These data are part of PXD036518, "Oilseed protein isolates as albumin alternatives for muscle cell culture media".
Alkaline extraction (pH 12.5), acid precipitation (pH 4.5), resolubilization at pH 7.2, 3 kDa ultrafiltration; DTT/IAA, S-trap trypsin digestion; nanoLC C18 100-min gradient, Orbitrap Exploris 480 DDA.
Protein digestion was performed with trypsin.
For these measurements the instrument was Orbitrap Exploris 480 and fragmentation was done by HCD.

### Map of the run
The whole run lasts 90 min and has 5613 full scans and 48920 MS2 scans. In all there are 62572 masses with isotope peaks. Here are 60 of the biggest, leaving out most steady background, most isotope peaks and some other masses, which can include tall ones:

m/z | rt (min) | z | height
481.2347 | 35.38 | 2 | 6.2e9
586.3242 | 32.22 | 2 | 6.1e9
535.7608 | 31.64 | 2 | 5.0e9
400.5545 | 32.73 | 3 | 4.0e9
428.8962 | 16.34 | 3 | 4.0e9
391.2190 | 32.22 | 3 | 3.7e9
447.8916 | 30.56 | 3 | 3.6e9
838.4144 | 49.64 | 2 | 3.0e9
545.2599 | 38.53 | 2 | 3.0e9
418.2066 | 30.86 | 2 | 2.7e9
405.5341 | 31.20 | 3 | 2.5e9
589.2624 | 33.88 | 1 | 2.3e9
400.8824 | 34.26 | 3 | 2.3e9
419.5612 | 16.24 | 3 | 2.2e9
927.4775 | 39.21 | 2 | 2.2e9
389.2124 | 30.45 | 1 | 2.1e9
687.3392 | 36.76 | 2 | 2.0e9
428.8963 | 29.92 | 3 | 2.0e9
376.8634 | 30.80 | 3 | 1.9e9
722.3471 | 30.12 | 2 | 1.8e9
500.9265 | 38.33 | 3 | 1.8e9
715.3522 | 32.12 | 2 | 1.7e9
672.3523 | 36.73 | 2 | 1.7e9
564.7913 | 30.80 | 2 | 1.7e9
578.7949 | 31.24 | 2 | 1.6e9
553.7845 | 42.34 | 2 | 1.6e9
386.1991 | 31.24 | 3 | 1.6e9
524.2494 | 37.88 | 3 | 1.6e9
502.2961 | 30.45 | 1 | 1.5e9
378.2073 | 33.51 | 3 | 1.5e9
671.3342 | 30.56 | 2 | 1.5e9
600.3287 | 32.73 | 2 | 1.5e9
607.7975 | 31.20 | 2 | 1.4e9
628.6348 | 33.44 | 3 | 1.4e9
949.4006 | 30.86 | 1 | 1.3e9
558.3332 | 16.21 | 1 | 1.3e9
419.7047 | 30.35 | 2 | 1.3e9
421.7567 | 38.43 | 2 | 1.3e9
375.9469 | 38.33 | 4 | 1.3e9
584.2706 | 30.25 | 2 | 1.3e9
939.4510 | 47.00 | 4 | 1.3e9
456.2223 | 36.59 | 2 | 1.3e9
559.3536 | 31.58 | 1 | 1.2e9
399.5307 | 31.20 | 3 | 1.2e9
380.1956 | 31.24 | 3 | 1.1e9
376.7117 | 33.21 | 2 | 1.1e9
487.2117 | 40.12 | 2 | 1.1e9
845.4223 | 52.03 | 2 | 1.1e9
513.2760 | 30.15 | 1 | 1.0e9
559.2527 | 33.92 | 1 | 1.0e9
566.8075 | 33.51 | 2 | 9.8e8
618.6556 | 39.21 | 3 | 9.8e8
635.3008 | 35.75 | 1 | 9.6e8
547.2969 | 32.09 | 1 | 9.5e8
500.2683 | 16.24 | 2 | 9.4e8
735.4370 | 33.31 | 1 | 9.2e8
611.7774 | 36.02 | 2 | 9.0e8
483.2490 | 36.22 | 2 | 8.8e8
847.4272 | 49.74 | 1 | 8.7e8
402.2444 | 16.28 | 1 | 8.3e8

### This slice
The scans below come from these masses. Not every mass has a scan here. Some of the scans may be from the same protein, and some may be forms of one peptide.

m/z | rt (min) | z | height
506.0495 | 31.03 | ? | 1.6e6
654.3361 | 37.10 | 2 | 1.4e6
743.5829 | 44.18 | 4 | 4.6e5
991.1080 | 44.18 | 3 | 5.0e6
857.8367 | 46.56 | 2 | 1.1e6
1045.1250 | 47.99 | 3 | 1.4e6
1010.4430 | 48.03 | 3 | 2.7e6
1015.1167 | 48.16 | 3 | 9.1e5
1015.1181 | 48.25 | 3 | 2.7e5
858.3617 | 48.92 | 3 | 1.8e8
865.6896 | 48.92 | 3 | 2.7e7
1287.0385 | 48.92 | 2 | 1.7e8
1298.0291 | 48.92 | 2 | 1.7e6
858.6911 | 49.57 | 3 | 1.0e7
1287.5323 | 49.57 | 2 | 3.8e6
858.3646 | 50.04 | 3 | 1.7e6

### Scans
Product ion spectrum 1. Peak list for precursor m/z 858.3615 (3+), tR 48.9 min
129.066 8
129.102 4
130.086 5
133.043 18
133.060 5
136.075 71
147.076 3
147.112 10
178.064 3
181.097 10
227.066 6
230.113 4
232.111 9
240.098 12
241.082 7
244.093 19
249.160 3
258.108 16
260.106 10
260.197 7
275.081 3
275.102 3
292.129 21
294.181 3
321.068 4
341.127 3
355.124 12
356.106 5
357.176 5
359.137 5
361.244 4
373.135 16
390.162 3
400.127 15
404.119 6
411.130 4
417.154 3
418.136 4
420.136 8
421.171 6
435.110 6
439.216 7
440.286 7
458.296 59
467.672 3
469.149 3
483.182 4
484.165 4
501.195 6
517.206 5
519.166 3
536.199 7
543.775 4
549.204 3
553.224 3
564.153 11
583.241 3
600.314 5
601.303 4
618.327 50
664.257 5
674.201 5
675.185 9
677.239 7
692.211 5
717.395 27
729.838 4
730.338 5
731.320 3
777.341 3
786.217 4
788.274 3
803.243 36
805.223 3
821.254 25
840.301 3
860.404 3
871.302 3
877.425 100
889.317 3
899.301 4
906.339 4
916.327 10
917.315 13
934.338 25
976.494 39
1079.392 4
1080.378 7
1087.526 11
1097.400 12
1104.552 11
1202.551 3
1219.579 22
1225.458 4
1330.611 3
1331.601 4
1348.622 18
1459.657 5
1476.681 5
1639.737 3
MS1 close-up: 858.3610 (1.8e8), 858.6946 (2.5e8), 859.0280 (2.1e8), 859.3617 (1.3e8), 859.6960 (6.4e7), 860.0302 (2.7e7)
Ion assignments: {"y1+": 147.112, "y2+": 260.197, "y3+": 361.244, "y4+": 458.296, "y5+": 618.327, "y6+": 717.395, "y7+": 877.425, "y7++": 439.216, "y8+": 976.494, "y9+": 1104.552, "y10+": 1219.579, "y11+": 1348.622, "y12+": 1476.681, "y13+": 1639.737, "b2+": 258.108, "b3+": 418.136, "b5+": 692.211, "b6+": 821.254, "b7+": 934.338, "b8+": 1097.400, "b9+": 1225.458, "y1-H2O+": 129.102, "y1-NH3+": 130.086, "y4-H2O+": 440.286, "y5-H2O+": 600.314, "y5-NH3+": 601.303, "y7-NH3+": 860.404, "y9-NH3+": 1087.526, "y9-H2O++": 543.775, "y10-NH3+": 1202.551, "y11-H2O+": 1330.611, "y11-NH3+": 1331.601, "y12-NH3+": 1459.657, "y12-H2O++": 729.838, "b2-H2O+": 240.098, "b2-NH3+": 241.082, "b3-H2O+": 400.127, "b5-H2O+": 674.201, "b5-NH3+": 675.185, "b6-H2O+": 803.243, "b7-H2O+": 916.327, "b7-NH3+": 917.315, "b8-H2O+": 1079.392, "b8-NH3+": 1080.378, "a2+": 230.113, "a7+": 906.339, "internal VC(+57.02)-CO": 232.111, "internal NE": 244.093, "internal VC(+57.02)": 260.106, "internal C(+57.02)N": 275.081, "internal YQ": 292.129, "internal C(+57.02)C(+57.02)": 321.068, "internal C(+57.02)PT-H2O": 341.127, "internal QED-H2O": 355.124, "internal NEL": 357.176, "internal C(+57.02)PT": 359.137, "internal QED": 373.135, "internal C(+57.02)VC(+57.02)": 420.136, "internal YQE": 421.171, "internal C(+57.02)C(+57.02)N": 435.110, "internal QEDQ": 501.195, "internal C(+57.02)NEL": 517.206, "internal YQED": 536.199, "internal C(+57.02)C(+57.02)NE": 564.153, "Imm-C(cam)": 133.043, "Imm-Y": 136.075, "y12-H2O++ M+1": 730.338}
Candidate peptides:
1. EQC(+57.02)C(+57.02)NELYQEDQVC(+57.02)VC(+57.02)PTLK | very high, 99%

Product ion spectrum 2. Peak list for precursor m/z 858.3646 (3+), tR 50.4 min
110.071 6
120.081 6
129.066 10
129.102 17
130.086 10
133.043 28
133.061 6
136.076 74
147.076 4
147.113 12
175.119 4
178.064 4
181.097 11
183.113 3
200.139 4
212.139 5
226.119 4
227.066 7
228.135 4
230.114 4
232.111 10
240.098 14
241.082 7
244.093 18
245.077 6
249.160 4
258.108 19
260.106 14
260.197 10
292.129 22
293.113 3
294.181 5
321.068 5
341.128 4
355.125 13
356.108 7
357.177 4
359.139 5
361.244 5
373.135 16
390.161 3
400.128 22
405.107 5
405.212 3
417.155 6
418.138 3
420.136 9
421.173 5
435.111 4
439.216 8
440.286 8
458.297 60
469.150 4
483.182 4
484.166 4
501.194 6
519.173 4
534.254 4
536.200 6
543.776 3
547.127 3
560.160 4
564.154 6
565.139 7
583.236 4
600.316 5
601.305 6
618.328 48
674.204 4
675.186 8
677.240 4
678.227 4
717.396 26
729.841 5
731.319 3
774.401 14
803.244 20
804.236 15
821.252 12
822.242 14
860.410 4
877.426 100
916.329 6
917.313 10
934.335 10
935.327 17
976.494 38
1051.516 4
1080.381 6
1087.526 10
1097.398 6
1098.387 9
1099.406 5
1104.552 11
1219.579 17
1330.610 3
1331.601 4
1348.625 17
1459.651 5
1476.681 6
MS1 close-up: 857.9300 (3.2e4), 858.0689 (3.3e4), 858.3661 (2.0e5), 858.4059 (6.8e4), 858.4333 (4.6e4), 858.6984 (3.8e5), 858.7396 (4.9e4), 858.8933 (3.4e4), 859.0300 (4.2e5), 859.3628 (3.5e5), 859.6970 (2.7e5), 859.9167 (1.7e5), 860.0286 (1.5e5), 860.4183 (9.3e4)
Same precursor as scan 1, but 2 min later. The peaks in common include that scan's y6+, y7+, y7++, y8+, y9+, y10+, y11+ and y12+.
Ion assignments: {"y1+": 147.113, "y2+": 260.197, "y3+": 361.244, "y4+": 458.297, "y5+": 618.328, "y6+": 717.396, "y7+": 877.426, "y7++": 439.216, "y8+": 976.494, "y9+": 1104.552, "y10+": 1219.579, "y11+": 1348.625, "y12+": 1476.681, "b2+": 258.108, "b3+": 418.138, "b6+": 821.252, "b7+": 934.335, "b8+": 1097.398, "y1-H2O+": 129.102, "y1-NH3+": 130.086, "y4-H2O+": 440.286, "y5-H2O+": 600.316, "y5-NH3+": 601.305, "y9-NH3+": 1087.526, "y9-H2O++": 543.776, "y11-H2O+": 1330.610, "y11-NH3+": 1331.601, "y12-NH3+": 1459.651, "y12-H2O++": 729.841, "b2-H2O+": 240.098, "b2-NH3+": 241.082, "b3-H2O+": 400.128, "b4-H2O+": 560.160, "b5-H2O+": 674.204, "b5-NH3+": 675.186, "b6-H2O+": 803.244, "b7-H2O+": 916.329, "b7-NH3+": 917.313, "b8-NH3+": 1080.381, "a2+": 230.114, "internal QV-CO": 200.139, "internal ED-H2O": 227.066, "internal QV": 228.135, "internal VC(+57.02)-CO": 232.111, "internal NE": 244.093, "internal ED": 245.077, "internal VC(+57.02)": 260.106, "internal YQ": 292.129, "internal C(+57.02)C(+57.02)": 321.068, "internal C(+57.02)PT-H2O": 341.128, "internal QED-H2O": 355.125, "internal NEL": 357.177, "internal C(+57.02)PT": 359.139, "internal QED": 373.135, "internal LYQ": 405.212, "internal C(+57.02)VC(+57.02)": 420.136, "internal YQE": 421.173, "internal C(+57.02)C(+57.02)N": 435.111, "internal QEDQ": 501.194, "internal ELYQ": 534.254, "internal YQED": 536.200, "internal C(+57.02)C(+57.02)NE": 564.154, "Imm-C(cam)": 133.043, "Imm-Y": 136.076}
Candidate peptides:
1. EQC(+57.02)C(+57.02)NELYQEDQVC(+57.02)VC(+57.02)PTLK | very high, 99%

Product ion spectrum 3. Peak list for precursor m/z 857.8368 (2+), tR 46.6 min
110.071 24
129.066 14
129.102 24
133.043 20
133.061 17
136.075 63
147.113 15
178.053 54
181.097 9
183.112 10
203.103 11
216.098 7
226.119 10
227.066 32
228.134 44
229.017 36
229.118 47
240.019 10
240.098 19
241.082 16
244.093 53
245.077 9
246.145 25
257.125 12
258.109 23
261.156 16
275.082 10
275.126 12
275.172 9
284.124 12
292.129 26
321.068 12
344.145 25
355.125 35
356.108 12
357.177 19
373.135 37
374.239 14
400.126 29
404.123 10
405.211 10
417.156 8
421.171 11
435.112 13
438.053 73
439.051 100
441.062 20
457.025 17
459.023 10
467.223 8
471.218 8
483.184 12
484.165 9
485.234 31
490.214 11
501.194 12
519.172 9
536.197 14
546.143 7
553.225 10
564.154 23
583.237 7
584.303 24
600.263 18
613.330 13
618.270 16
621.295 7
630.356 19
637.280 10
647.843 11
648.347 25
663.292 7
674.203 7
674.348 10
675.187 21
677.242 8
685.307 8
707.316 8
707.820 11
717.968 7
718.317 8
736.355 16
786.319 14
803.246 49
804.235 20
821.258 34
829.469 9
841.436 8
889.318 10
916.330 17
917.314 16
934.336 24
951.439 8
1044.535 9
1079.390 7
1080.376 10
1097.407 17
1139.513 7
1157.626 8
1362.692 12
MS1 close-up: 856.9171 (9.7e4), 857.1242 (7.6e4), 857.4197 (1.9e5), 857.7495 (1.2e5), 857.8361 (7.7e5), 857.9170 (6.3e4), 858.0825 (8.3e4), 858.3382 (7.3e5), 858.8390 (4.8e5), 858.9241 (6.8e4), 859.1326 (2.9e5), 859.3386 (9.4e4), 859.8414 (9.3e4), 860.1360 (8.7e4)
Relative to scan 1, the neutral mass is about 858.40 Da lighter. The peaks in common include that scan's b2+, b6+, b7+ and b8+. Moved by the same mass: scan 1's y9+ to 246.145 (y2+ here), y11+ to 490.214 (y4+ here), y12+ to 618.270 (y5+ here).
Ion assignments: {"y2+": 246.145, "y4+": 490.214, "y5+": 618.270, "b2+": 258.109, "b6+": 821.258, "b7+": 934.336, "b8+": 1097.407, "y2-H2O+": 228.134, "y2-NH3+": 229.118, "y3-NH3+": 344.145, "y5-H2O+": 600.263, "b2-H2O+": 240.098, "b2-NH3+": 241.082, "b3-H2O+": 400.126, "b5-H2O+": 674.203, "b5-NH3+": 675.187, "b6-H2O+": 803.246, "b6-NH3+": 804.235, "b7-H2O+": 916.330, "b7-NH3+": 917.314, "b8-H2O+": 1079.390, "b8-NH3+": 1080.376, "internal QED-H2O": 355.125, "internal NEL": 357.177, "internal QED": 373.135, "internal C(+57.02)NE": 404.123, "internal LYQ": 405.211, "internal YQE": 421.171, "internal C(+57.02)C(+57.02)N": 435.112, "internal QEDQ": 501.194, "internal YQED": 536.197, "internal C(+57.02)C(+57.02)NE": 564.154, "Imm-C(cam)": 133.043, "Imm-Y": 136.075}
Candidate peptides:
1. EQC(+57.02)C(+57.02)NELYQEDQV | very high, 99%

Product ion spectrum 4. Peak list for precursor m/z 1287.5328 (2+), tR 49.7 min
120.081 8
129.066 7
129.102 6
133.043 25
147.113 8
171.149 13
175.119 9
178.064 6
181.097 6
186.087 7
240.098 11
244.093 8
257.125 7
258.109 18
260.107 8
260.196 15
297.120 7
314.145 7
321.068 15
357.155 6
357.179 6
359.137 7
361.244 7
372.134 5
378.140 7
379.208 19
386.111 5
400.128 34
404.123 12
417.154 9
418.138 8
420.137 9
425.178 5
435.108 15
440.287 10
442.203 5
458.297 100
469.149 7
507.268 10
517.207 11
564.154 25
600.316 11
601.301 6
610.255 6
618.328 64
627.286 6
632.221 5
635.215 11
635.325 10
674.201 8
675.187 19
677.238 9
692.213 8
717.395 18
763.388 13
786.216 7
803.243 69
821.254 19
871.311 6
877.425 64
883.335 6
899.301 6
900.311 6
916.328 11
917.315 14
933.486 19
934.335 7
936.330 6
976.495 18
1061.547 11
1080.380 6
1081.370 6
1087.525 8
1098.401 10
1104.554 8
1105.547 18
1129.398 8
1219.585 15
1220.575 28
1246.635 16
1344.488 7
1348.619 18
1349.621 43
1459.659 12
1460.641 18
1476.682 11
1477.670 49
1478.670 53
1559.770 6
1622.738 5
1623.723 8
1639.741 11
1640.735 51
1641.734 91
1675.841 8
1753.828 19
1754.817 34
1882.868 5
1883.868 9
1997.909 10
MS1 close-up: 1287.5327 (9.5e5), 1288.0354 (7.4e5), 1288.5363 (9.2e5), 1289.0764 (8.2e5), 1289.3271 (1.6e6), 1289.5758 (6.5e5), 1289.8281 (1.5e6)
Ion assignments: {"y1+": 147.113, "y2+": 260.196, "y3+": 361.244, "y4+": 458.297, "y5+": 618.328, "y6+": 717.395, "y7+": 877.425, "y8+": 976.495, "y9+": 1104.554, "y10+": 1219.585, "y11+": 1348.619, "y12+": 1477.670, "y13+": 1640.735, "y14+": 1753.828, "y15+": 1882.868, "b2+": 258.109, "b3+": 418.138, "b5+": 692.213, "b6+": 821.254, "b7+": 934.335, "y1-H2O+": 129.102, "y4-H2O+": 440.287, "y5-H2O+": 600.316, "y5-NH3+": 601.301, "y9-NH3+": 1087.525, "y12-H2O+": 1459.659, "y12-NH3+": 1460.641, "b2-H2O+": 240.098, "b3-H2O+": 400.128, "b5-H2O+": 674.201, "b5-NH3+": 675.187, "b6-H2O+": 803.243, "b7-H2O+": 916.328, "b7-NH3+": 917.315, "b8-NH3+": 1080.380, "internal NE": 244.093, "internal VC(+57.02)": 260.107, "internal C(+57.02)C(+57.02)": 321.068, "internal NEL": 357.179, "internal C(+57.02)PT": 359.137, "internal C(+57.02)NE-H2O": 386.111, "internal C(+57.02)NE": 404.123, "internal C(+57.02)VC(+57.02)": 420.137, "internal C(+57.02)C(+57.02)N": 435.108, "internal C(+57.02)NEL": 517.207, "internal C(+57.02)C(+57.02)NE": 564.154, "Imm-C(cam)": 133.043, "y12+ M+1": 1478.670, "y13+ M+1": 1641.734, "y14+ M+1": 1754.817, "y15+ M+1": 1883.868}
Candidate peptides:
1. EQC(+57.02)C(+57.02)NELYQ(+0.98)EDQVC(+57.02)VC(+57.02)PTLK | low, 50%
2. EQC(+57.02)C(+57.02)NELYQEDQ(+0.98)VC(+57.02)VC(+57.02)PTLK | low, 45%

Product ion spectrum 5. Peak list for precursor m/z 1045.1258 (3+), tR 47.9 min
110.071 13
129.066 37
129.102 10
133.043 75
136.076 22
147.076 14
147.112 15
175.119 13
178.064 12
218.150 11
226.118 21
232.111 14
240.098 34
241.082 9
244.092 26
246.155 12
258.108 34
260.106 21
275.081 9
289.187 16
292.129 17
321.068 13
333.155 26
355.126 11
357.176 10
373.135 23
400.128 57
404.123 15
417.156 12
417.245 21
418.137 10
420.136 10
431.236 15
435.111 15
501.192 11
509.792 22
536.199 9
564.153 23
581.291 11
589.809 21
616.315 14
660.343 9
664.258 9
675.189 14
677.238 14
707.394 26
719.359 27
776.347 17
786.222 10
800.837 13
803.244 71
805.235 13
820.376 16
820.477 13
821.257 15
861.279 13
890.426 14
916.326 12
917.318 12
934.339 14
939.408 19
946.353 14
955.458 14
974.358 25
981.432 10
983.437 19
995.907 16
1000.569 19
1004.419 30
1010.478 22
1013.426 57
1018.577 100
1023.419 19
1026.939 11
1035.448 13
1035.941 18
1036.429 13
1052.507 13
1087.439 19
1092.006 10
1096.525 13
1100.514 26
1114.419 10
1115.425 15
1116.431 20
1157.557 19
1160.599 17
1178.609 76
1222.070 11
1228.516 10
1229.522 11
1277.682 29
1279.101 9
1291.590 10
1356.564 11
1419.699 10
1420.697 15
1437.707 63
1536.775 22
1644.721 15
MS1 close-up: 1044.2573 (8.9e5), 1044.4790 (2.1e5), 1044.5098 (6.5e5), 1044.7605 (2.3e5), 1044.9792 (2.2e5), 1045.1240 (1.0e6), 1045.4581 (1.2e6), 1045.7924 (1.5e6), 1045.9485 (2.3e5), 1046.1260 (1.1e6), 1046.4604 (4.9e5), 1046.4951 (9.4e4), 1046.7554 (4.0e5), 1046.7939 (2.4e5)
Against scan 2, the neutral mass is about 560.28 Da heavier. Recurring here: that scan's b2+, b3+, b6+, b7+ and y1+. Shifted by that mass: scan 2's y2+ to 820.477 (y6+ here), y4+ to 1018.577 (y8+ here), y5+ to 1178.609 (y9+ here), y6+ to 1277.682 (y10+ here), y7+ to 1437.707 (y11+ here).
Ion assignments: {"y1+": 147.112, "y2+": 218.150, "y3+": 289.187, "y4+": 417.245, "y5+": 707.394, "y6+": 820.477, "y8+": 1018.577, "y8++": 509.792, "y9+": 1178.609, "y9++": 589.809, "y10+": 1277.682, "y11+": 1437.707, "y11++": 719.359, "y12+": 1536.775, "y14++": 890.426, "y17++": 1100.514, "b2+": 258.108, "b3+": 418.137, "b6+": 821.257, "b7+": 934.339, "y1-H2O+": 129.102, "y8-H2O+": 1000.569, "y9-H2O+": 1160.599, "y9-NH3++": 581.291, "y11-H2O+": 1419.699, "y16-NH3++": 1010.478, "y17-NH3++": 1092.006, "b2-H2O+": 240.098, "b2-NH3+": 241.082, "b3-H2O+": 400.128, "b5-NH3+": 675.189, "b6-H2O+": 803.244, "b7-H2O+": 916.326, "b7-NH3+": 917.318, "internal VC(+57.02)-CO": 232.111, "internal NE": 244.092, "internal VC(+57.02)": 260.106, "internal C(+57.02)N": 275.081, "internal YQ": 292.129, "internal C(+57.02)C(+57.02)": 321.068, "internal QED-H2O": 355.126, "internal NEL": 357.176, "internal QED": 373.135, "internal C(+57.02)NE": 404.123, "internal C(+57.02)VC(+57.02)": 420.136, "internal C(+57.02)C(+57.02)N": 435.111, "internal QEDQ": 501.192, "internal YQED": 536.199, "internal C(+57.02)C(+57.02)NE": 564.153, "Imm-C(cam)": 133.043, "Imm-Y": 136.076, "y11-H2O+ M+1": 1420.697}
Candidate peptides:
1. EQC(+57.02)C(+57.02)NELYQEDQVC(+57.02)VC(+57.02)PTLK(+162.05)QAAK | high, 90%

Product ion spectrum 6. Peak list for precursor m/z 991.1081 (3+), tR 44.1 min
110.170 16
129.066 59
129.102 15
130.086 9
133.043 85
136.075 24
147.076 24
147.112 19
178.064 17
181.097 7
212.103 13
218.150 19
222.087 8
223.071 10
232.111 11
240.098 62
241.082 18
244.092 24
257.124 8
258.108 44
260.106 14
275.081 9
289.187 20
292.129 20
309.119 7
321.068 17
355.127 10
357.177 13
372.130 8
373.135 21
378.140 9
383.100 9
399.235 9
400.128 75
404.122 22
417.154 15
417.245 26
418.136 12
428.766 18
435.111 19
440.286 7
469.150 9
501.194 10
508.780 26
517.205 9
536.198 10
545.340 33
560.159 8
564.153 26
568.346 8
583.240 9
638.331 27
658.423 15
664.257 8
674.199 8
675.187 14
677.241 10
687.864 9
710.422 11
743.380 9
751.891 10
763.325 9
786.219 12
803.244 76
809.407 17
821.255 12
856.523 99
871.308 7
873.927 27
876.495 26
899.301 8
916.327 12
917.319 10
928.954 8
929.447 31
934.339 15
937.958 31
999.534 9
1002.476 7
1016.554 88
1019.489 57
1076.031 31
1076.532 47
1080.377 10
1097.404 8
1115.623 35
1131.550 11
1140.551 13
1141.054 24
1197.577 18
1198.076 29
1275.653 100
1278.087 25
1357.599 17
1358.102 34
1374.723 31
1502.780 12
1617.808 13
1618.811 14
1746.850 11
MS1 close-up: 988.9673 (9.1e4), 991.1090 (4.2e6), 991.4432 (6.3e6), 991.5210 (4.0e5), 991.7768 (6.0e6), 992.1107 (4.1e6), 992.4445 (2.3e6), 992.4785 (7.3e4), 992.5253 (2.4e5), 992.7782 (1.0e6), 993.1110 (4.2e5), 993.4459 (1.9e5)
Compared with scan 5, the neutral mass is about 162.05 Da lighter. Recurring here: that scan's b2+, b3+, b6+, b7+, y1+, y2+, y3+ and y4+. Moved by the same mass, divided by the ion's charge: scan 5's y5+ to 545.340, y6+ to 658.423, y8+ to 856.523, y8++ to 428.766, y9+ to 1016.554.
Ion assignments: {"y1+": 147.112, "y2+": 218.150, "y3+": 289.187, "y4+": 417.245, "y5+": 545.340, "y6+": 658.423, "y8+": 856.523, "y8++": 428.766, "y9+": 1016.554, "y9++": 508.780, "y10+": 1115.623, "y11+": 1275.653, "y11++": 638.331, "y12+": 1374.723, "y12++": 687.864, "y13+": 1502.780, "y13++": 751.891, "y14+": 1617.808, "y14++": 809.407, "y15+": 1746.850, "y15++": 873.927, "y16++": 937.958, "y17++": 1019.489, "y18++": 1076.031, "y19++": 1140.551, "y20++": 1197.577, "y22++": 1357.599, "b2+": 258.108, "b3+": 418.136, "b6+": 821.255, "b7+": 934.339, "b8+": 1097.404, "y1-H2O+": 129.102, "y1-NH3+": 130.086, "y4-H2O+": 399.235, "y9-NH3+": 999.534, "y13-NH3++": 743.380, "y16-H2O++": 928.954, "y16-NH3++": 929.447, "y19-H2O++": 1131.550, "b2-H2O+": 240.098, "b2-NH3+": 241.082, "b3-H2O+": 400.128, "b4-H2O+": 560.159, "b5-H2O+": 674.199, "b5-NH3+": 675.187, "b6-H2O+": 803.244, "b7-H2O+": 916.327, "b7-NH3+": 917.319, "b8-NH3+": 1080.377, "internal VC(+57.02)-CO": 232.111, "internal NE": 244.092, "internal VC(+57.02)": 260.106, "internal C(+57.02)N": 275.081, "internal YQ": 292.129, "internal C(+57.02)C(+57.02)": 321.068, "internal QED-H2O": 355.127, "internal NEL": 357.177, "internal QED": 373.135, "internal C(+57.02)NE": 404.122, "internal C(+57.02)C(+57.02)N": 435.111, "internal PTLK": 440.286, "internal QEDQ": 501.194, "internal C(+57.02)NEL": 517.205, "internal YQED": 536.198, "internal C(+57.02)C(+57.02)NE": 564.153, "internal PTLKQ": 568.346, "Imm-C(cam)": 133.043, "Imm-Y": 136.075, "y18++ M+1": 1076.532, "y19++ M+1": 1141.054, "y20++ M+1": 1198.076, "y22++ M+1": 1358.102, "y14+ M+1": 1618.811}
Candidate peptides:
1. EQC(+57.02)C(+57.02)NELYQEDQVC(+57.02)VC(+57.02)PTLKQAAK | very high, 99%

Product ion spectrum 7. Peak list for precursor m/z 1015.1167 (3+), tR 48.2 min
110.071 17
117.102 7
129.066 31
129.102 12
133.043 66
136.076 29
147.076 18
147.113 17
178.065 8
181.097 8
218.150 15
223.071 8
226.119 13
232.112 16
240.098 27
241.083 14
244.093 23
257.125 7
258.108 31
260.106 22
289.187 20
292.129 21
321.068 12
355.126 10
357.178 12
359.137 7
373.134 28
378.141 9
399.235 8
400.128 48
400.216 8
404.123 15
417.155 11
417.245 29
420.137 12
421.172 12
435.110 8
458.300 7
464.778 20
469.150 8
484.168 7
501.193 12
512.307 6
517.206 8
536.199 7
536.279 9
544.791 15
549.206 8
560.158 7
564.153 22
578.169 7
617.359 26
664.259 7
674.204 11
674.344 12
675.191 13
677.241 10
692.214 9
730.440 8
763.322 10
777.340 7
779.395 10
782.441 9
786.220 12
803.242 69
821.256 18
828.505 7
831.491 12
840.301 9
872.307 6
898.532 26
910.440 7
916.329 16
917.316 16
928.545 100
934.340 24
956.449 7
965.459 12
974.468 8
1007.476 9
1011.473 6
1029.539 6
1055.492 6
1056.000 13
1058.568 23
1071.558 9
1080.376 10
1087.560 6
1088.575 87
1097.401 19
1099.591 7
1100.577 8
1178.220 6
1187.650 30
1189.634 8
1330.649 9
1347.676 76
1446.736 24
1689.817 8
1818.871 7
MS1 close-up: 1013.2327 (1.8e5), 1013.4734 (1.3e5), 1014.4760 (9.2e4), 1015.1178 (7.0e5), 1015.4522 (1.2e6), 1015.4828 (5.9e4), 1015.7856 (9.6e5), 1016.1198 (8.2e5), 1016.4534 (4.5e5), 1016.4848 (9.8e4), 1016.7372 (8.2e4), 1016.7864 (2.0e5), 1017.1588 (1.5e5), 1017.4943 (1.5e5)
Against scan 6, this peptide measures about 72.03 Da heavier. The peaks in common include that scan's b2+, b6+, b7+, b8+, y1+, y2+, y3+ and y4+. Shifted by that mass, divided by the ion's charge: that scan's y5+ to 617.359, y6+ to 730.440, y8+ to 928.545, y8++ to 464.778, y9+ to 1088.575.
Ion assignments: {"y1+": 147.113, "y2+": 218.150, "y3+": 289.187, "y4+": 417.245, "y5+": 617.359, "y6+": 730.440, "y7+": 831.491, "y8+": 928.545, "y8++": 464.778, "y9+": 1088.575, "y9++": 544.791, "y10+": 1187.650, "y11+": 1347.676, "y11++": 674.344, "y12+": 1446.736, "y14+": 1689.817, "y15+": 1818.871, "y17++": 1055.492, "b2+": 258.108, "b4+": 578.169, "b5+": 692.214, "b6+": 821.256, "b7+": 934.340, "b8+": 1097.401, "y1-H2O+": 129.102, "y4-H2O+": 399.235, "y4-NH3+": 400.216, "y9-NH3+": 1071.558, "y9-NH3++": 536.279, "y11-NH3+": 1330.649, "y13-NH3++": 779.395, "y16-NH3++": 965.459, "b2-H2O+": 240.098, "b2-NH3+": 241.083, "b3-H2O+": 400.128, "b4-H2O+": 560.158, "b5-H2O+": 674.204, "b5-NH3+": 675.191, "b6-H2O+": 803.242, "b7-H2O+": 916.329, "b7-NH3+": 917.316, "b8-NH3+": 1080.376, "internal VC(+57.02)-CO": 232.112, "internal NE": 244.093, "internal VC(+57.02)": 260.106, "internal YQ": 292.129, "internal C(+57.02)C(+57.02)": 321.068, "internal QED-H2O": 355.126, "internal NEL": 357.178, "internal C(+57.02)PT": 359.137, "internal QED": 373.134, "internal C(+57.02)NE": 404.123, "internal C(+57.02)VC(+57.02)": 420.137, "internal YQE": 421.172, "internal C(+57.02)C(+57.02)N": 435.110, "internal QEDQ": 501.193, "internal PTLK(+72.02)": 512.307, "internal C(+57.02)NEL": 517.206, "internal YQED": 536.199, "internal C(+57.02)C(+57.02)NE": 564.153, "Imm-C(cam)": 133.043, "Imm-Y": 136.076, "y17++ M+1": 1056.000}
Candidate peptides:
1. EQC(+57.02)C(+57.02)NELYQEDQVC(+57.02)VC(+57.02)PTLK(+72.02)QAAK | moderate, 75%
2. something else | very low, 25%

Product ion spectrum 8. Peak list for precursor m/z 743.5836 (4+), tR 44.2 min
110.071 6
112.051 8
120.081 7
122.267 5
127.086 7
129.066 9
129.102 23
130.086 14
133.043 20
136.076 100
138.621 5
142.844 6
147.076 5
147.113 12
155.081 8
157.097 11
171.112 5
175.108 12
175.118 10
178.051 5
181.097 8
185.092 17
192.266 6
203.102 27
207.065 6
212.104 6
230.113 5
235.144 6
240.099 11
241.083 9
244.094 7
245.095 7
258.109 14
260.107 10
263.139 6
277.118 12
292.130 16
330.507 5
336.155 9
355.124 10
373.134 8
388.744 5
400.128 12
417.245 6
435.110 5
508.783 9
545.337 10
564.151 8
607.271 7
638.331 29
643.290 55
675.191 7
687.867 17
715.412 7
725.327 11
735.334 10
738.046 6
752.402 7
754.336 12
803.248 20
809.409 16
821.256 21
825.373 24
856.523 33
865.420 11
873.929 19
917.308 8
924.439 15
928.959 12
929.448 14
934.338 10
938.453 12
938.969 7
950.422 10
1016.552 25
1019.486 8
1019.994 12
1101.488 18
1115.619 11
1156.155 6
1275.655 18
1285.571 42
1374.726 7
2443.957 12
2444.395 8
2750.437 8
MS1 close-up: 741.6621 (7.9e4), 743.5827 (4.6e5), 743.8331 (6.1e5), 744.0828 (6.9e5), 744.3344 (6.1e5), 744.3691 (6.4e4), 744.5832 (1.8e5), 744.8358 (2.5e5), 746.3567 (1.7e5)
The same neutral mass as scan 6, in a different charge state and at about the same time. Shared peaks include scan 6's y10+, y11+, y11++, y12+, y12++, y14++, y15++ and y17++.
Ion assignments: {"y1+": 147.113, "y4+": 417.245, "y5+": 545.337, "y8+": 856.523, "y9+": 1016.552, "y9++": 508.783, "y10+": 1115.619, "y11+": 1275.655, "y11++": 638.331, "y12+": 1374.726, "y12++": 687.867, "y14++": 809.409, "y15++": 873.929, "y17++": 1019.486, "b2+": 258.109, "b6+": 821.256, "b7+": 934.338, "y1-H2O+": 129.102, "y1-NH3+": 130.086, "y15-NH3++": 865.420, "y16-H2O++": 928.959, "y16-NH3++": 929.448, "b2-H2O+": 240.099, "b2-NH3+": 241.083, "b3-H2O+": 400.128, "b5-NH3+": 675.191, "b6-H2O+": 803.248, "b7-NH3+": 917.308, "a2+": 230.113, "internal NE": 244.094, "internal VC(+57.02)": 260.107, "internal YQ": 292.130, "internal QED-H2O": 355.124, "internal QED": 373.134, "internal C(+57.02)C(+57.02)N": 435.110, "internal C(+57.02)C(+57.02)NE": 564.151, "Imm-C(cam)": 133.043, "Imm-Y": 136.076, "y17++ M+1": 1019.994}
Candidate peptides:
1. EQC(+57.02)C(+57.02)NELYQEDQVC(+57.02)VC(+57.02)PTLKQAAK | very high, 99%

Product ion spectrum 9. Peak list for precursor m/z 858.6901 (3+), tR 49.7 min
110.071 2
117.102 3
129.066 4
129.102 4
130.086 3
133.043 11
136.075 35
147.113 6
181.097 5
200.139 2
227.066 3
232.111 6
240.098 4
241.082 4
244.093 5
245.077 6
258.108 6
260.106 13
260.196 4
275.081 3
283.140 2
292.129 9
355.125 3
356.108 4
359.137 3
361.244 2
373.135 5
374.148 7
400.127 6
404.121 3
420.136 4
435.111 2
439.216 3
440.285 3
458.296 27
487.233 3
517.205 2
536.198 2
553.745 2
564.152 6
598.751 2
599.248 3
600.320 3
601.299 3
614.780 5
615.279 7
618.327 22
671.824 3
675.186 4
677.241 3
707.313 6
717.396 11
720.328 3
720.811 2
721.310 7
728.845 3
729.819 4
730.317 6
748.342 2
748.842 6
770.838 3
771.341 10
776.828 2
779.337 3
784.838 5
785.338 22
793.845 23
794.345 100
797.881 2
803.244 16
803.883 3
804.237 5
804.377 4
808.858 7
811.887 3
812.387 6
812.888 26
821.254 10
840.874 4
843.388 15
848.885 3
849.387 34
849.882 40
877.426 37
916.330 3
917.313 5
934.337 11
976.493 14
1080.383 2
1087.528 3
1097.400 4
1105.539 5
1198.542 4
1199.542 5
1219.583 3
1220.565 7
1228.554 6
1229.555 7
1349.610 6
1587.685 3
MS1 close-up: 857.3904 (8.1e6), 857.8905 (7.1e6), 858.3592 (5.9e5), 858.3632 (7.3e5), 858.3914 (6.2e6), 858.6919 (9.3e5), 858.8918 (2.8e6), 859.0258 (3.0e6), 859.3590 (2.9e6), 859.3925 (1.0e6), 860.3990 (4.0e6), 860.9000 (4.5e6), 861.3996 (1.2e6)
Against scan 2, the neutral mass is about 0.98 Da heavier. Shared peaks include scan 2's y2+, y3+, y4+, y5+, y6+, y7+, y7++ and y8+. Moved by the same mass: scan 2's y9+ to 1105.539, y10+ to 1220.565, y11+ to 1349.610.
Ion assignments: {"y1+": 147.113, "y2+": 260.196, "y3+": 361.244, "y4+": 458.296, "y5+": 618.327, "y6+": 717.396, "y7+": 877.426, "y7++": 439.216, "y8+": 976.493, "y9+": 1105.539, "y10+": 1220.565, "y11+": 1349.610, "b2+": 258.108, "b6+": 821.254, "b7+": 934.337, "b8+": 1097.400, "y1-H2O+": 129.102, "y1-NH3+": 130.086, "y4-H2O+": 440.285, "y5-H2O+": 600.320, "y5-NH3+": 601.299, "y9-H2O+": 1087.528, "b2-H2O+": 240.098, "b2-NH3+": 241.082, "b3-H2O+": 400.127, "b5-NH3+": 675.186, "b6-H2O+": 803.244, "b7-H2O+": 916.330, "b7-NH3+": 917.313, "b8-NH3+": 1080.383, "internal QED-H2O": 355.125, "internal C(+57.02)PT": 359.137, "internal QED": 373.135, "internal C(+57.02)NE": 404.121, "internal C(+57.02)VC(+57.02)": 420.136, "internal C(+57.02)C(+57.02)N": 435.111, "internal C(+57.02)NEL": 517.205, "internal YQED": 536.198, "internal C(+57.02)C(+57.02)NE": 564.152, "Imm-C(cam)": 133.043, "Imm-Y": 136.075}
Candidate peptides:
1. EQC(+57.02)C(+57.02)NELYQEDQ(+0.98)VC(+57.02)VC(+57.02)PTLK | very high, 98%

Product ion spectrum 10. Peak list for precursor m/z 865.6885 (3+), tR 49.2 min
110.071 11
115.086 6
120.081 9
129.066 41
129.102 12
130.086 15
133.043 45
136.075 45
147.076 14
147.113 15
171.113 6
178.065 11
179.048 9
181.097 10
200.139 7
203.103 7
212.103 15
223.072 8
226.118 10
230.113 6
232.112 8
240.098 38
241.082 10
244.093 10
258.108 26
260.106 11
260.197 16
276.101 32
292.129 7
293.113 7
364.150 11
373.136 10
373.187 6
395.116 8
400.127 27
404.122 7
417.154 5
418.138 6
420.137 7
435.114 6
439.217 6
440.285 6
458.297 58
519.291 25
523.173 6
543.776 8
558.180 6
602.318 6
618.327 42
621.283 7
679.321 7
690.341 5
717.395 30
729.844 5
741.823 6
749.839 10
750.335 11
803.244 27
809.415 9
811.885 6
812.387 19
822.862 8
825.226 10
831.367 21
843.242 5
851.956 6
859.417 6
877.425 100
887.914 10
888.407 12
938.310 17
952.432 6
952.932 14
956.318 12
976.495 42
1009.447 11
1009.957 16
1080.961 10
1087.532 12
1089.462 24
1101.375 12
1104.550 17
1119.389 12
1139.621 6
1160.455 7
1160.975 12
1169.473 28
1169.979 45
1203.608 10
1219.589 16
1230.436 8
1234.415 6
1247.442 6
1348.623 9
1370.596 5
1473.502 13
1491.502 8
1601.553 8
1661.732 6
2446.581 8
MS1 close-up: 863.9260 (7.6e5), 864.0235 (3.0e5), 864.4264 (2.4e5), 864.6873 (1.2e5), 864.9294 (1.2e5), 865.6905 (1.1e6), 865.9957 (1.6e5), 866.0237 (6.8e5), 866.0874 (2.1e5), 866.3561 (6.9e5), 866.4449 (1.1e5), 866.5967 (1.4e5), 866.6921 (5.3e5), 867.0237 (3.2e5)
Relative to scan 2, this peptide measures about 21.97 Da heavier. Recurring here: scan 2's y4+, y5+, y6+, y7+, y7++, y8+, y9+ and y10+. Shifted by that mass: scan 2's y11+ to 1370.596.
Ion assignments: {"y1+": 147.113, "y2+": 260.197, "y4+": 458.297, "y5+": 618.327, "y6+": 717.395, "y7+": 877.425, "y7++": 439.217, "y8+": 976.495, "y9+": 1104.550, "y10+": 1219.589, "y11+": 1370.596, "y12++": 749.839, "y13+": 1661.732, "y13++": 831.367, "y14++": 887.914, "y15++": 952.432, "y16++": 1009.447, "y17++": 1089.462, "y18++": 1169.473, "b2+": 258.108, "b3+": 418.138, "b11+": 1491.502, "y1-H2O+": 129.102, "y1-NH3+": 130.086, "y4-H2O+": 440.285, "y7-H2O+": 859.417, "y9-NH3+": 1087.532, "y9-H2O++": 543.776, "y13-NH3++": 822.862, "y17-NH3++": 1080.961, "y18-NH3++": 1160.975, "b2-H2O+": 240.098, "b2-NH3+": 241.082, "b3-H2O+": 400.127, "b6-H2O+": 803.244, "b11-H2O+": 1473.502, "b12-H2O+": 1601.553, "a2+": 230.113, "internal VC(+57.02)-CO": 232.112, "internal NE": 244.093, "internal VC(+57.02)": 260.106, "internal YQ": 292.129, "internal QE(+21.98)D": 395.116, "internal C(+57.02)NE": 404.122, "internal C(+57.02)VC(+57.02)": 420.137, "internal C(+57.02)C(+57.02)N": 435.114, "internal QE(+21.98)DQ": 523.173, "internal YQE(+21.98)D": 558.180, "Imm-C(cam)": 133.043, "Imm-Y": 136.075, "y12++ M+1": 750.335, "y15++ M+1": 952.932, "y16++ M+1": 1009.957, "y18++ M+1": 1169.979}
Candidate peptides:
1. EQC(+57.02)C(+57.02)NELYQEDQVC(+57.02)VC(+57.02)PTLK + a sodium ion in place of a proton (+21.982 Da) (site open) | high, 90%

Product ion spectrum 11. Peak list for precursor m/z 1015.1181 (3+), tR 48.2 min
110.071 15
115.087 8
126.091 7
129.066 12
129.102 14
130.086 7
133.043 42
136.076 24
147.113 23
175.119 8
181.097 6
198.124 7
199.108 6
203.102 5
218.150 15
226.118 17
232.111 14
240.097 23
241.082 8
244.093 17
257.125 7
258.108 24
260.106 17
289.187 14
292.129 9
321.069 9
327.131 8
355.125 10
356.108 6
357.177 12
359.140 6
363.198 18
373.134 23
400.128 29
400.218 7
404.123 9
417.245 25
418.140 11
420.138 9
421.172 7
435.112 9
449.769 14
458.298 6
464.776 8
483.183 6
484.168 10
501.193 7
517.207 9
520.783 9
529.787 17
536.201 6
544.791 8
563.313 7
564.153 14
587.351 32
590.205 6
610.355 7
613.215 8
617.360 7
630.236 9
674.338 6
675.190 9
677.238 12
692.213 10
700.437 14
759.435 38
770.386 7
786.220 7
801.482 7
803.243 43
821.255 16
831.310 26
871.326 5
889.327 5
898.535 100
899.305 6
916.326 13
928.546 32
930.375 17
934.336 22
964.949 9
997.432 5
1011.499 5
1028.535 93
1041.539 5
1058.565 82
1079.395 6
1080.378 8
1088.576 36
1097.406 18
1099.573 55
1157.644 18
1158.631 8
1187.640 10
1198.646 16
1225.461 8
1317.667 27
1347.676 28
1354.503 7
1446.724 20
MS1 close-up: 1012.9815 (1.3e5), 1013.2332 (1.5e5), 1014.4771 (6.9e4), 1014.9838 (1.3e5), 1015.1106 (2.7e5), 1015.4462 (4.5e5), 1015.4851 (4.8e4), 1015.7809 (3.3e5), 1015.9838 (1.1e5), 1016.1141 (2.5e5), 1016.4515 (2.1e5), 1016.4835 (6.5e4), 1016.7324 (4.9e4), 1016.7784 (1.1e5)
Relative to scan 8, the neutral mass is about 72.03 Da heavier. Shared peaks include that scan's b2+, b6+, b7+, y1+ and y4+. Moved by the same mass, divided by the ion's charge: scan 8's y5+ to 617.360, y8+ to 928.546, y9+ to 1088.576, y9++ to 544.791, y10+ to 1187.640.
Ion assignments: {"y1+": 147.113, "y2+": 218.150, "y3+": 289.187, "y4+": 417.245, "y5+": 617.360, "y8+": 928.546, "y8++": 464.776, "y9+": 1088.576, "y9++": 544.791, "y10+": 1187.640, "y11+": 1347.676, "y11++": 674.338, "b2+": 258.108, "b3+": 418.140, "b5+": 692.213, "b6+": 821.255, "b7+": 934.336, "b8+": 1097.406, "b9+": 1225.461, "b10+": 1354.503, "y1-H2O+": 129.102, "y1-NH3+": 130.086, "y4-NH3+": 400.218, "b2-H2O+": 240.097, "b2-NH3+": 241.082, "b3-H2O+": 400.128, "b5-NH3+": 675.190, "b6-H2O+": 803.243, "b7-H2O+": 916.326, "b8-H2O+": 1079.395, "b8-NH3+": 1080.378, "internal QED-H2O": 355.125, "internal NEL": 357.177, "internal C(+57.02)PT": 359.140, "internal QED": 373.134, "internal C(+57.02)NE": 404.123, "internal C(+57.02)VC(+57.02)": 420.138, "internal YQE": 421.172, "internal C(+57.02)C(+57.02)N": 435.112, "internal QEDQ": 501.193, "internal C(+57.02)NEL": 517.207, "internal YQED": 536.201, "internal C(+57.02)C(+57.02)NE": 564.153, "Imm-C(cam)": 133.043, "Imm-Y": 136.076}
Candidate peptides:
1. EQC(+57.02)C(+57.02)NELYQEDQVC(+57.02)VC(+57.02)PTLK(+72.02)QAAK | moderate, 75%
2. something else | very low, 25%

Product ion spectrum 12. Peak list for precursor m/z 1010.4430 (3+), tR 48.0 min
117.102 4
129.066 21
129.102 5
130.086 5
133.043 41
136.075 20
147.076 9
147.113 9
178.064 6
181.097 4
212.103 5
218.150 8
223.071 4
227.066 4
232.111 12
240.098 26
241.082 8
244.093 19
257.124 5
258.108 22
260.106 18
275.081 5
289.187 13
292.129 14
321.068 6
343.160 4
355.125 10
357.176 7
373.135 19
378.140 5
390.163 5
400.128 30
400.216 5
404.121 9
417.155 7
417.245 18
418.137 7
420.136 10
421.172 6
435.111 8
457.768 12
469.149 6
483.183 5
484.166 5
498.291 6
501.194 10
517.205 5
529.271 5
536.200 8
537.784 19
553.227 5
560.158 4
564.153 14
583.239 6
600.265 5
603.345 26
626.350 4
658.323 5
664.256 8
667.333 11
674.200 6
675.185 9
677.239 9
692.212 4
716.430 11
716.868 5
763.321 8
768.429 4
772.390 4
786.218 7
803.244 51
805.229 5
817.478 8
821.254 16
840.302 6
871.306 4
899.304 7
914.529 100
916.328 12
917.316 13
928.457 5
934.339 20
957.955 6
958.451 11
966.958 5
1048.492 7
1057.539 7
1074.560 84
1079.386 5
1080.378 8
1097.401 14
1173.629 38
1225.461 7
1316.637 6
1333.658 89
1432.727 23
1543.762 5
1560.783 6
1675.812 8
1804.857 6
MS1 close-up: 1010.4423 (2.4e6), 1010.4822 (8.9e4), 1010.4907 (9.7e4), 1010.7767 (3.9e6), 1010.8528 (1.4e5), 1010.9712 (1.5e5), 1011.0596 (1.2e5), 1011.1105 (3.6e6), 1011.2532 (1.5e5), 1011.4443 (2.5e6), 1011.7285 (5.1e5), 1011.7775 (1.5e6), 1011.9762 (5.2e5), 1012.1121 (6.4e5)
Relative to scan 8, the neutral mass is about 58.00 Da heavier. Recurring here: scan 8's b2+, b6+, b7+, y1+ and y4+. Shifted by that mass, divided by the ion's charge: that scan's y5+ to 603.345, y8+ to 914.529, y9+ to 1074.560, y9++ to 537.784, y10+ to 1173.629.
Ion assignments: {"y1+": 147.113, "y2+": 218.150, "y3+": 289.187, "y4+": 417.245, "y5+": 603.345, "y6+": 716.430, "y7+": 817.478, "y8+": 914.529, "y8++": 457.768, "y9+": 1074.560, "y9++": 537.784, "y10+": 1173.629, "y11+": 1333.658, "y11++": 667.333, "y12+": 1432.727, "y12++": 716.868, "y13+": 1560.783, "y14+": 1675.812, "y15+": 1804.857, "y16++": 966.958, "y17++": 1048.492, "b2+": 258.108, "b3+": 418.137, "b5+": 692.212, "b6+": 821.254, "b7+": 934.339, "b8+": 1097.401, "b9+": 1225.461, "y1-H2O+": 129.102, "y1-NH3+": 130.086, "y4-NH3+": 400.216, "y9-NH3+": 1057.539, "y9-NH3++": 529.271, "y11-NH3+": 1316.637, "y11-H2O++": 658.323, "y13-NH3+": 1543.762, "y13-NH3++": 772.390, "y16-H2O++": 957.955, "y16-NH3++": 958.451, "b2-H2O+": 240.098, "b2-NH3+": 241.082, "b3-H2O+": 400.128, "b4-H2O+": 560.158, "b5-H2O+": 674.200, "b5-NH3+": 675.185, "b6-H2O+": 803.244, "b7-H2O+": 916.328, "b7-NH3+": 917.316, "b8-H2O+": 1079.386, "b8-NH3+": 1080.378, "internal VC(+57.02)-CO": 232.111, "internal NE": 244.093, "internal VC(+57.02)": 260.106, "internal C(+57.02)N": 275.081, "internal YQ": 292.129, "internal C(+57.02)C(+57.02)": 321.068, "internal DQV": 343.160, "internal QED-H2O": 355.125, "internal NEL": 357.176, "internal QED": 373.135, "internal C(+57.02)NE": 404.121, "internal C(+57.02)VC(+57.02)": 420.136, "internal YQE": 421.172, "internal C(+57.02)C(+57.02)N": 435.111, "internal PTLK(+58.01)": 498.291, "internal QEDQ": 501.194, "internal C(+57.02)NEL": 517.205, "internal YQED": 536.200, "internal C(+57.02)C(+57.02)NE": 564.153, "internal PTLK(+58.01)Q": 626.350, "Imm-C(cam)": 133.043, "Imm-Y": 136.075}
Candidate peptides:
1. EQC(+57.02)C(+57.02)NELYQEDQVC(+57.02)VC(+57.02)PTLK(+58.01)QAAK | moderate, 75%
2. something else | very low, 25%

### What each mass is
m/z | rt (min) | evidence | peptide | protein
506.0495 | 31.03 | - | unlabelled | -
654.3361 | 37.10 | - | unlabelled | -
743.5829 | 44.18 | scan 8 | EQC(+57.02)C(+57.02)NELYQEDQVC(+57.02)VC(+57.02)PTLKQAAK | Napin-1A (P24565)
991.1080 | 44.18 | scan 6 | EQC(+57.02)C(+57.02)NELYQEDQVC(+57.02)VC(+57.02)PTLKQAAK | Napin-1A (P24565)
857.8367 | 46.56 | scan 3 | EQC(+57.02)C(+57.02)NELYQEDQV | Napin-1A (P24565)
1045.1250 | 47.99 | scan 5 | EQC(+57.02)C(+57.02)NELYQEDQVC(+57.02)VC(+57.02)PTLK(+162.05)QAAK | Napin-1A (P24565)
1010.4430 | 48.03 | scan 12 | EQC(+57.02)C(+57.02)NELYQEDQVC(+57.02)VC(+57.02)PTLK(+58.01)QAAK (uncertain) | Napin-1A (P24565), if the peptide is right
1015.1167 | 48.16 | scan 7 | EQC(+57.02)C(+57.02)NELYQEDQVC(+57.02)VC(+57.02)PTLK(+72.02)QAAK (uncertain) | Napin-1A (P24565), if the peptide is right
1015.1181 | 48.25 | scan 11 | EQC(+57.02)C(+57.02)NELYQEDQVC(+57.02)VC(+57.02)PTLK(+72.02)QAAK (uncertain) | Napin-1A (P24565), if the peptide is right
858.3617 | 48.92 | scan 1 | EQC(+57.02)C(+57.02)NELYQEDQVC(+57.02)VC(+57.02)PTLK | Napin-1A (P24565)
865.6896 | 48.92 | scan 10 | EQC(+57.02)C(+57.02)NELYQEDQVC(+57.02)VC(+57.02)PTLK + a sodium ion in place of a proton (+21.982 Da) (site open) | Napin-1A (P24565)
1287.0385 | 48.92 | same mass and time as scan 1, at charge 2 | EQC(+57.02)C(+57.02)NELYQEDQVC(+57.02)VC(+57.02)PTLK | Napin-1A (P24565)
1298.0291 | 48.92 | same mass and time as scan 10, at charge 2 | EQC(+57.02)C(+57.02)NELYQEDQVC(+57.02)VC(+57.02)PTLK and a sodium ion in place of a proton (+21.982 Da), position not fixed by the fragments | Napin-1A (P24565)
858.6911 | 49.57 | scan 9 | EQC(+57.02)C(+57.02)NELYQEDQ(+0.98)VC(+57.02)VC(+57.02)PTLK | Napin-1A (P24565)
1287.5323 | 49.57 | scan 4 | EQC(+57.02)C(+57.02)NELYQ(+0.98)EDQVC(+57.02)VC(+57.02)PTLK (site uncertain) | Napin-1A (P24565)
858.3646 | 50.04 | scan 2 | EQC(+57.02)C(+57.02)NELYQEDQVC(+57.02)VC(+57.02)PTLK | Napin-1A (P24565)

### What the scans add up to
- Scans 1, 2, 3, 4, 5, 6, 8, 9 and 10: 3 peptides of Napin-1A (P24565). These scans cover residues 43-66 of its 110 residues. Scans 7, 11 and 12 may belong here too.